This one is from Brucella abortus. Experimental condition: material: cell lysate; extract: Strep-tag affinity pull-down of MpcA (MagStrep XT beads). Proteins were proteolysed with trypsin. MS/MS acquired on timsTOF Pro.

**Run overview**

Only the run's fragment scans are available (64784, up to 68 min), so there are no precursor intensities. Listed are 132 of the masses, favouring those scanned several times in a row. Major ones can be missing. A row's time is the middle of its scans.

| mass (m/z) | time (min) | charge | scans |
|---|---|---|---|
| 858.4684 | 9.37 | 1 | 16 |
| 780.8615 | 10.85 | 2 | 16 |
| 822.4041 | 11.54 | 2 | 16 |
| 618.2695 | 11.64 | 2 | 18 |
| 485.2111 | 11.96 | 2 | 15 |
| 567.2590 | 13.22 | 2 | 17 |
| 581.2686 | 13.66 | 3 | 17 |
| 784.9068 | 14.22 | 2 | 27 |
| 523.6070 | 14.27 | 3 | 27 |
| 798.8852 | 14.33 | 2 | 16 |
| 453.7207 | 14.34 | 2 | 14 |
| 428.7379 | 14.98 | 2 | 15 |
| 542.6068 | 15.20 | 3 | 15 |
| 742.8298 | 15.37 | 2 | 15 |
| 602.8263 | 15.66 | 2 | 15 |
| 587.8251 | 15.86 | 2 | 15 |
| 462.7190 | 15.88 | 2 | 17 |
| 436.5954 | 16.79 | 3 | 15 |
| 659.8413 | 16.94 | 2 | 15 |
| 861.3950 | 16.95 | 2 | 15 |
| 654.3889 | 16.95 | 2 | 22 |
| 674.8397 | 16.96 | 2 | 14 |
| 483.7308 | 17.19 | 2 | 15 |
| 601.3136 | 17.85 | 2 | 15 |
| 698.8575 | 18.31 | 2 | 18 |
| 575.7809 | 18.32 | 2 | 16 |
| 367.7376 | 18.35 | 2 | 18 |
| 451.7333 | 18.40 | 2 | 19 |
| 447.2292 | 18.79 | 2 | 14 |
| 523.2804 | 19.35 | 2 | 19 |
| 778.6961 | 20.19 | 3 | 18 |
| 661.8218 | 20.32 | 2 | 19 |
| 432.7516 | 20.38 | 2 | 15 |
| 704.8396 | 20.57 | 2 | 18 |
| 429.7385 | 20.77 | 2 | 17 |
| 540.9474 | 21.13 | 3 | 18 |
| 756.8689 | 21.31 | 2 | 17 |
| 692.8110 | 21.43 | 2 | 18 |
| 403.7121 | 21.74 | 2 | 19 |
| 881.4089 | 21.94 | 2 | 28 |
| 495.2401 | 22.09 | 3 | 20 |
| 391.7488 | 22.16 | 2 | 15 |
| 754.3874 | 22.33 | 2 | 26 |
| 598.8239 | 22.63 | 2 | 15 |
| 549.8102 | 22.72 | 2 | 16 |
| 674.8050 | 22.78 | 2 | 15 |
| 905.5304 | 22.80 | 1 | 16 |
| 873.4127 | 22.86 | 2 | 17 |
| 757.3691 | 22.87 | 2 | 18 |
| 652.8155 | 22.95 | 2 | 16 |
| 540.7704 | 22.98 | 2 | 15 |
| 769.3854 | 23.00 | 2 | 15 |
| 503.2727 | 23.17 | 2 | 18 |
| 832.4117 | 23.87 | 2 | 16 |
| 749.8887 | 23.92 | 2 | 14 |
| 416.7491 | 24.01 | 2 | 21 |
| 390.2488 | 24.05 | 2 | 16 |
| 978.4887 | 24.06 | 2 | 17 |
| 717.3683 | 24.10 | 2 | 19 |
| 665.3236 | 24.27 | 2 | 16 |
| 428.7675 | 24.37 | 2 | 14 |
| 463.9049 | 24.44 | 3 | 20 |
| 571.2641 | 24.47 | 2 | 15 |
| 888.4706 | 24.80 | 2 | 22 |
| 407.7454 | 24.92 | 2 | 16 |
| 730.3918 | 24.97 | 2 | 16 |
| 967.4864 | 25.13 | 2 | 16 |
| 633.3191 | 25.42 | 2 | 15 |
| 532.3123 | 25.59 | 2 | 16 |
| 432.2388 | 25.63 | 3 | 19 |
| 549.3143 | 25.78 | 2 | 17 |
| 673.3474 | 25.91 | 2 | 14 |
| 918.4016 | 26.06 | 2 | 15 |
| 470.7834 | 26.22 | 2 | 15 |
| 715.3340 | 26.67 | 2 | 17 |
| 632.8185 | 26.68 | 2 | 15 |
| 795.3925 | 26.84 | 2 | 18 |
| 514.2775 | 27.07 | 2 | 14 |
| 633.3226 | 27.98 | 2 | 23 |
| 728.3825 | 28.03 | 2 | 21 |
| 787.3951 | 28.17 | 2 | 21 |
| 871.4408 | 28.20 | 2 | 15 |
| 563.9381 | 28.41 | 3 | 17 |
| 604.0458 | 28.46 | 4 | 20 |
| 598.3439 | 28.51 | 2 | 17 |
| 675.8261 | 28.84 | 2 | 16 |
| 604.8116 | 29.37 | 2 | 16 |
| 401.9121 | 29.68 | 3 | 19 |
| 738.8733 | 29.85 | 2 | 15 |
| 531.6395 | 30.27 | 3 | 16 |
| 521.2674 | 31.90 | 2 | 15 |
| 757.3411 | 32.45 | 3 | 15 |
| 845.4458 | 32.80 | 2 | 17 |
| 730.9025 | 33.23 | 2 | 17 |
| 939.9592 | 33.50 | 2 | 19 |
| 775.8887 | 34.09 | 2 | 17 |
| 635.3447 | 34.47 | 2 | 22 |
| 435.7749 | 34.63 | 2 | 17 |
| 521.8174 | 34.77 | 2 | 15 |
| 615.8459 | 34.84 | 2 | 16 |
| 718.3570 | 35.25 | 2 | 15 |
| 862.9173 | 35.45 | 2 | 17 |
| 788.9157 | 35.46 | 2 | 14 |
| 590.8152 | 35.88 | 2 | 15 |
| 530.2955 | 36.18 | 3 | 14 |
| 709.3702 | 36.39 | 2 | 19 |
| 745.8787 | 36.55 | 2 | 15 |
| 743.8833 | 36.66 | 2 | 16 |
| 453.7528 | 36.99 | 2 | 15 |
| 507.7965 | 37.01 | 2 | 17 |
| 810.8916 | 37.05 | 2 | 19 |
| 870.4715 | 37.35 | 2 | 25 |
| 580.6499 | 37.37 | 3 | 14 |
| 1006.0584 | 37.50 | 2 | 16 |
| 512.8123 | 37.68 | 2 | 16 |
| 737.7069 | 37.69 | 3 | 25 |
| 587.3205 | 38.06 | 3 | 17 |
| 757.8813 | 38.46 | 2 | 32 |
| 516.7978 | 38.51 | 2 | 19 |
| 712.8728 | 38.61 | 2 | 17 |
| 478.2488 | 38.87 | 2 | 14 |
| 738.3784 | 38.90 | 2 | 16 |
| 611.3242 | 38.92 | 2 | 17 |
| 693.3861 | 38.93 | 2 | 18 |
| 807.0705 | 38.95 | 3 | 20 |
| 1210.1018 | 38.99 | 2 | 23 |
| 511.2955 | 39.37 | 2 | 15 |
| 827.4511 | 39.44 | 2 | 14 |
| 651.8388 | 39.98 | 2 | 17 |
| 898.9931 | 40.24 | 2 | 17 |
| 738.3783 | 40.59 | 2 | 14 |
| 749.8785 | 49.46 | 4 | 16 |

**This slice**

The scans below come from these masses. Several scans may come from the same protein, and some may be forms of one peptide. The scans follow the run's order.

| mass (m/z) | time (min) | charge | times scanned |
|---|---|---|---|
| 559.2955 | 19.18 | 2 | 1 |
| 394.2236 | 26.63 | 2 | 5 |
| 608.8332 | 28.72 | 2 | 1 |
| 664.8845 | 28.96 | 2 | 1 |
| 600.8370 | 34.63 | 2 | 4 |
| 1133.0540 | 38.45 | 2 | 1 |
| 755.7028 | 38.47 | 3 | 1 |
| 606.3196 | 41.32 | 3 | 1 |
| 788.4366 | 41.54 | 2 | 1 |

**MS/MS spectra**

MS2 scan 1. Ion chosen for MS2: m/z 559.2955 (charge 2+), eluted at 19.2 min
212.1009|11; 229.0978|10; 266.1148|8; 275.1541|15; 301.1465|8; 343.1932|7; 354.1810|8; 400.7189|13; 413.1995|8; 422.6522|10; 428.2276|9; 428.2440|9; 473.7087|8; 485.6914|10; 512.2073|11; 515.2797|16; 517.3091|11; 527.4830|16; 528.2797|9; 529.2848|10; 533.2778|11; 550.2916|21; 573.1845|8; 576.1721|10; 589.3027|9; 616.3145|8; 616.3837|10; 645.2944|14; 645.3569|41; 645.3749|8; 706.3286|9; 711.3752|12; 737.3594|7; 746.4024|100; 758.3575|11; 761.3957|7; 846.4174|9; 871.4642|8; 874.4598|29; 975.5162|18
Assignments: none made
Top candidate: none found

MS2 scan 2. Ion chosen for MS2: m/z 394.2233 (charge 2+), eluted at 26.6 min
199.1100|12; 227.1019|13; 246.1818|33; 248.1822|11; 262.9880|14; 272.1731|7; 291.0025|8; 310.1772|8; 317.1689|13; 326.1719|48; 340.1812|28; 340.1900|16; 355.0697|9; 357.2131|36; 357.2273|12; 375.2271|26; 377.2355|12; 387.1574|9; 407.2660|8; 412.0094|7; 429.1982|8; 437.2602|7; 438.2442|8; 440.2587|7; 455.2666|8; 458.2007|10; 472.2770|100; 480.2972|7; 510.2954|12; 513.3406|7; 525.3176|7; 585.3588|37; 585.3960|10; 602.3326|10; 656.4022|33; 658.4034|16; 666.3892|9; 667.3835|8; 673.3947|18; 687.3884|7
Assignments: {"internal PE-CO": 199.1100, "internal PE": 227.1019, "y2": 246.1818, "internal PEV": 326.1719, "internal LPE": 340.1900, "y3-H2O": 357.2131, "y3": 375.2271, "y4": 472.2770, "y5": 585.3588, "y6": 656.4022}
Top candidate: MALPEVK
Probability: 99%

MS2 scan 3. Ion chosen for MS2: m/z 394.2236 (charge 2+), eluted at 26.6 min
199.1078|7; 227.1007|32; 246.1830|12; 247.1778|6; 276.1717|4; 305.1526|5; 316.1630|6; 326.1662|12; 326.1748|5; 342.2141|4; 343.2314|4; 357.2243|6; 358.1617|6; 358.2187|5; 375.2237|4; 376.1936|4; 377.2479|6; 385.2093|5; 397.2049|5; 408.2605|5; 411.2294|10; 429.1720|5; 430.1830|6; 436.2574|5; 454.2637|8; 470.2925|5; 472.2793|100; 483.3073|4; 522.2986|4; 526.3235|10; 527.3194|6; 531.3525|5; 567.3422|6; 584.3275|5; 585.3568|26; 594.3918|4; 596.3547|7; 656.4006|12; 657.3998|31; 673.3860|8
Same precursor as scan 2 and at about the same time. Recurring here: that scan's y2, y3, y4, y5 and y6.
Assignments: {"y2": 246.1830, "b3": 316.1630, "y3": 375.2237, "y4-H2O": 454.2637, "y4": 472.2793, "y5-H2O": 567.3422, "y5": 585.3568, "y6": 656.4006}
Top candidate: MALPEVK
Probability: 99%

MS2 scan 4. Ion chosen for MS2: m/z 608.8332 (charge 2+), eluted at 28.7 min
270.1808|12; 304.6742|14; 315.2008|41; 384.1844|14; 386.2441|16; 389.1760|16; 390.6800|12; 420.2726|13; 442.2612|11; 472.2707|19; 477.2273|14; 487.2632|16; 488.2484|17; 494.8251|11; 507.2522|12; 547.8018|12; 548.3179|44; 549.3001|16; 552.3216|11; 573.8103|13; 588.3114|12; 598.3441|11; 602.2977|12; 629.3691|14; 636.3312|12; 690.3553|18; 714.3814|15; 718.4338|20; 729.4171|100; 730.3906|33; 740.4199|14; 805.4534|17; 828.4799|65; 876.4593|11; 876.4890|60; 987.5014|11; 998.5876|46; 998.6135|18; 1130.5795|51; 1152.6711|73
Assignments: {"internal GLV": 270.1808, "y3": 315.2008, "y4": 386.2441, "b5": 488.2484, "y7": 729.4171, "y8": 828.4799, "y10": 998.5876}
Top candidate: AM(ox)GLVTEIAPAK
Probability: 90%

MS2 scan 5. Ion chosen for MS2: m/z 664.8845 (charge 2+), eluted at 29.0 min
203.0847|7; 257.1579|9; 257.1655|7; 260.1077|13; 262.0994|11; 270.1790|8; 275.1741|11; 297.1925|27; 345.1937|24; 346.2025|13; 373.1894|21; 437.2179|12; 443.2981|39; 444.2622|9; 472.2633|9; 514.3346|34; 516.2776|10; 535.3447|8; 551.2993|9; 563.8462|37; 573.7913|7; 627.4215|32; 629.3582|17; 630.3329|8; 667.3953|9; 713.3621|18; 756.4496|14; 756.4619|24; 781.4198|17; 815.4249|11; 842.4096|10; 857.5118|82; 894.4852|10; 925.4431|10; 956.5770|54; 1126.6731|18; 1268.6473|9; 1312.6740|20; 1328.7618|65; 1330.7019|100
Assignments: {"b2": 203.0847, "b3": 260.1077, "internal GLV": 270.1790, "internal PAK": 297.1925, "a4": 345.1937, "b4": 373.1894, "y4": 443.2981, "a5": 444.2622, "b5": 472.2633, "y5": 514.3346, "y10 2+": 535.3447, "y11 2+": 563.8462, "y6": 627.4215, "y12 2+": 629.3582, "y7": 756.4619, "b8": 815.4249, "y8": 857.5118, "y9": 956.5770, "y11": 1126.6731, "p": 1328.7618}
Top candidate: AMGLVTEIAPAKK
Probability: 99%

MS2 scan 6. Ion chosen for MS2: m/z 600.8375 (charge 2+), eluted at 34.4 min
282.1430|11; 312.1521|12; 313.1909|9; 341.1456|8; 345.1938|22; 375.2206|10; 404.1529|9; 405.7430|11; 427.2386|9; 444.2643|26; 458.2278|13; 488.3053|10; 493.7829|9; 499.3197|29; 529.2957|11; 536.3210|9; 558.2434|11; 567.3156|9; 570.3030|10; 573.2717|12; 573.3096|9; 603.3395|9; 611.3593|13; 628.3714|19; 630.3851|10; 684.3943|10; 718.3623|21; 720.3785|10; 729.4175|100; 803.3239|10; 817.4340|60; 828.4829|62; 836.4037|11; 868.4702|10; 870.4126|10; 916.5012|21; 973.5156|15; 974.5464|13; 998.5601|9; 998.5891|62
Relative to scan 4, this peptide measures about 15.99 Da lighter. The peaks in common include that scan's y7, y8 and y10.
Assignments: {"y8-H2O 2+": 405.7430, "y5": 499.3197, "b6": 573.3096, "y6": 628.3714, "y7": 729.4175, "y8": 828.4829, "b9-H2O": 868.4702, "y10": 998.5891}
Top candidate: AMGLVTEIAPAK
Probability: 90%
Further peaks fit a co-eluting peptide: DNGVVDDLDLK (2+), giving y5 603.3395, y6 718.3623, y7 817.4340, y8 916.5012

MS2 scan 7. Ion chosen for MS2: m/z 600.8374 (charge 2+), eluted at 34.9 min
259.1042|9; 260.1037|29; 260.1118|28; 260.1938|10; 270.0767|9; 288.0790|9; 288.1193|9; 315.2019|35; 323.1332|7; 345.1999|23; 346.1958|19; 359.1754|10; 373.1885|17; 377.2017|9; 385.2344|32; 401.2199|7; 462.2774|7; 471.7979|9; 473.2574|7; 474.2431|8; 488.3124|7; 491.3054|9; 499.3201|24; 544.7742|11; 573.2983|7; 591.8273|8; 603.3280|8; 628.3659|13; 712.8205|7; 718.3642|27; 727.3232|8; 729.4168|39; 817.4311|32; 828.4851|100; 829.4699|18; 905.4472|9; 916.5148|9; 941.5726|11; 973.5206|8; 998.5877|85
The same precursor as scan 6. Recurring here: that scan's b6, y5, y6, y7, y8 and y10.
Assignments: {"b3": 260.1037, "y3": 315.2019, "b4": 373.1885, "internal MGLV": 401.2199, "y9-H2O 2+": 462.2774, "y5": 499.3201, "b6": 573.2983, "p-H2O 2+": 591.8273, "y6": 628.3659, "y7": 729.4168, "y8": 828.4851, "y9": 941.5726, "y10": 998.5877}
Top candidate: AMGLVTEIAPAK
Probability: 99%

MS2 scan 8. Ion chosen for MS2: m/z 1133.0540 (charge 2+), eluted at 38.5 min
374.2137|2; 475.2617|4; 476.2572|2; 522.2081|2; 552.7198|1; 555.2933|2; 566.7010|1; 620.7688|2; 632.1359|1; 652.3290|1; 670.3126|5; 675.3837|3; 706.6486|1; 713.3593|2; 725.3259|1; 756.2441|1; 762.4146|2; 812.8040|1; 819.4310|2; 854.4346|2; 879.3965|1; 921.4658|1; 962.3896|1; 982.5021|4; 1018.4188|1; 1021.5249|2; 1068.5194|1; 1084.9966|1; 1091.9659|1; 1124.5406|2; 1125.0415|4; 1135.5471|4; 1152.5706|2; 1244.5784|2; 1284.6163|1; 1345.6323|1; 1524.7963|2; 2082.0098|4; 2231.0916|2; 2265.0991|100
Assignments: {"y3": 374.2137, "y4": 475.2617, "b5": 555.2933, "b6": 670.3126, "y6": 675.3837, "y7": 762.4146, "y8": 819.4310, "b8": 854.4346, "b9": 982.5021, "y10": 1021.5249, "p-NH3 2+": 1124.5406, "p-NH3 2+ 13C": 1125.0415, "y11-NH3": 1135.5471, "y11": 1152.5706, "b11": 1244.5784, "b12": 1345.6323, "p": 2265.0991}
Top candidate: LANQQDALQMMTTGSSLTAQR
Probability: 99%

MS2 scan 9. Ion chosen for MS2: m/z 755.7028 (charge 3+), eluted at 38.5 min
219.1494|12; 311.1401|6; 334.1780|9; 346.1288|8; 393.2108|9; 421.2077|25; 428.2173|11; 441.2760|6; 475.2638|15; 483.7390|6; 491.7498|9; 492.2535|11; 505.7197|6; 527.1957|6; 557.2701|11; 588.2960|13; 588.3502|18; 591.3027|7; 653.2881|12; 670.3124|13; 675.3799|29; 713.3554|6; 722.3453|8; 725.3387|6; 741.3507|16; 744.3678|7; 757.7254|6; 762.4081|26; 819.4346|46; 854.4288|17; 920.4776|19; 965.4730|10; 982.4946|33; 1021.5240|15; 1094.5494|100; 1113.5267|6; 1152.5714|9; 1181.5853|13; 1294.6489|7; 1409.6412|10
Same neutral mass as scan 8, at another charge and at about the same time. The peaks in common include that scan's b8, b9, y4, y6, y7, y8, y10 and y11.
Assignments: {"y4": 475.2638, "y5": 588.3502, "b6-NH3": 653.2881, "b6": 670.3124, "y6": 675.3799, "a7": 713.3554, "b7": 741.3507, "y7": 762.4081, "y8": 819.4346, "b8": 854.4288, "y9": 920.4776, "b9-NH3": 965.4730, "b9": 982.4946, "y10": 1021.5240, "b10": 1113.5267, "y11": 1152.5714}
Top candidate: LANQQDALQMMTTGSSLTAQR
Probability: 99%

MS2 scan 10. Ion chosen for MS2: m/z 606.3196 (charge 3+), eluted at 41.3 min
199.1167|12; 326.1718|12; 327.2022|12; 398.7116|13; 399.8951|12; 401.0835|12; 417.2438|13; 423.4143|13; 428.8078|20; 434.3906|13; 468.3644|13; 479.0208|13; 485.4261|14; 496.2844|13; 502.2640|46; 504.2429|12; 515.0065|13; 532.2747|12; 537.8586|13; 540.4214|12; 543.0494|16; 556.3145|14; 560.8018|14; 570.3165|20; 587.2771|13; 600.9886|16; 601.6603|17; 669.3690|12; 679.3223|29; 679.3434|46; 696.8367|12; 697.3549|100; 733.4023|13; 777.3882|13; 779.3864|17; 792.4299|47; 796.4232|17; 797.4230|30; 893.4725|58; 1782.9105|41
Assignments: {"b3-NH3": 326.1718, "b8 2+": 398.7116, "y4": 417.2438, "y9-H2O 2+": 502.2640, "y5": 532.2747, "y10 2+": 560.8018, "y6": 679.3434, "b7": 697.3549, "b8-NH3": 779.3864, "y7": 792.4299, "b8": 796.4232, "y8": 893.4725}
Top candidate: VKDPEGAVQTLFDNVGK
Probability: 90%

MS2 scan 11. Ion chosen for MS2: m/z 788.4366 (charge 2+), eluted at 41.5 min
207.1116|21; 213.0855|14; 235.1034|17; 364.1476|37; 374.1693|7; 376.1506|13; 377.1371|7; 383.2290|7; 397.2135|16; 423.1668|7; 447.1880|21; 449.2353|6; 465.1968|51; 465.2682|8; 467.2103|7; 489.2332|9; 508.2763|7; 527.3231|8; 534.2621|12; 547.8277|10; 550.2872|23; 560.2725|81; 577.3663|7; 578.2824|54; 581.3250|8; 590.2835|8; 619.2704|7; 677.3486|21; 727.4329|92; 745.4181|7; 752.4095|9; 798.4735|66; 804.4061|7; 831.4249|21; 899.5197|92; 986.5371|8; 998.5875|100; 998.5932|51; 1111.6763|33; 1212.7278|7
Assignments: {"a2": 207.1116, "b2": 235.1034, "b3": 364.1476, "internal TAPL": 383.2290, "b4-H2O": 447.1880, "b4": 465.1968, "y11-NH3 2+": 547.8277, "a5": 550.2872, "b5-H2O": 560.2725, "b5": 578.2824, "internal PLGELA": 581.3250, "b6": 677.3486, "y7": 727.4329, "y8": 798.4735, "b8-H2O": 831.4249, "y9": 899.5197, "y10": 998.5875, "y11": 1111.6763, "y12": 1212.7278}
Top candidate: AYETIVTAPLGELAK
Probability: 99%

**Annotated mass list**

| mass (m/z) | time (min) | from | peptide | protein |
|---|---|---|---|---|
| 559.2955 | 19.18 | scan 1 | unlabelled | - |
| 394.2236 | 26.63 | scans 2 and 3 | MALPEVK | fadB |
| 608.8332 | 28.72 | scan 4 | AM(ox)GLVTEIAPAK | fadB |
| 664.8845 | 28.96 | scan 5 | AMGLVTEIAPAKK | fadB |
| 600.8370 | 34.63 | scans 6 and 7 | AMGLVTEIAPAK | fadB |
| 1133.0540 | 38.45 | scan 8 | LANQQDALQMMTTGSSLTAQR | fadB |
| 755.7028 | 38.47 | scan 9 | LANQQDALQMMTTGSSLTAQR | fadB |
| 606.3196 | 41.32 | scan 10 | VKDPEGAVQTLFDNVGK | fadB |
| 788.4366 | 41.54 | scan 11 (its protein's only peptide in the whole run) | AYETIVTAPLGELAK | rsmI (rests on one peptide) |

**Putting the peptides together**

- Scans 2, 3, 4, 5, 6, 7, 8, 9 and 10: 5 peptides of enoyl-CoA hydratase (fadB, Q578S1). These scans cover residues 84-100, 147-153, 169-189 and 192-204 of its 738 residues.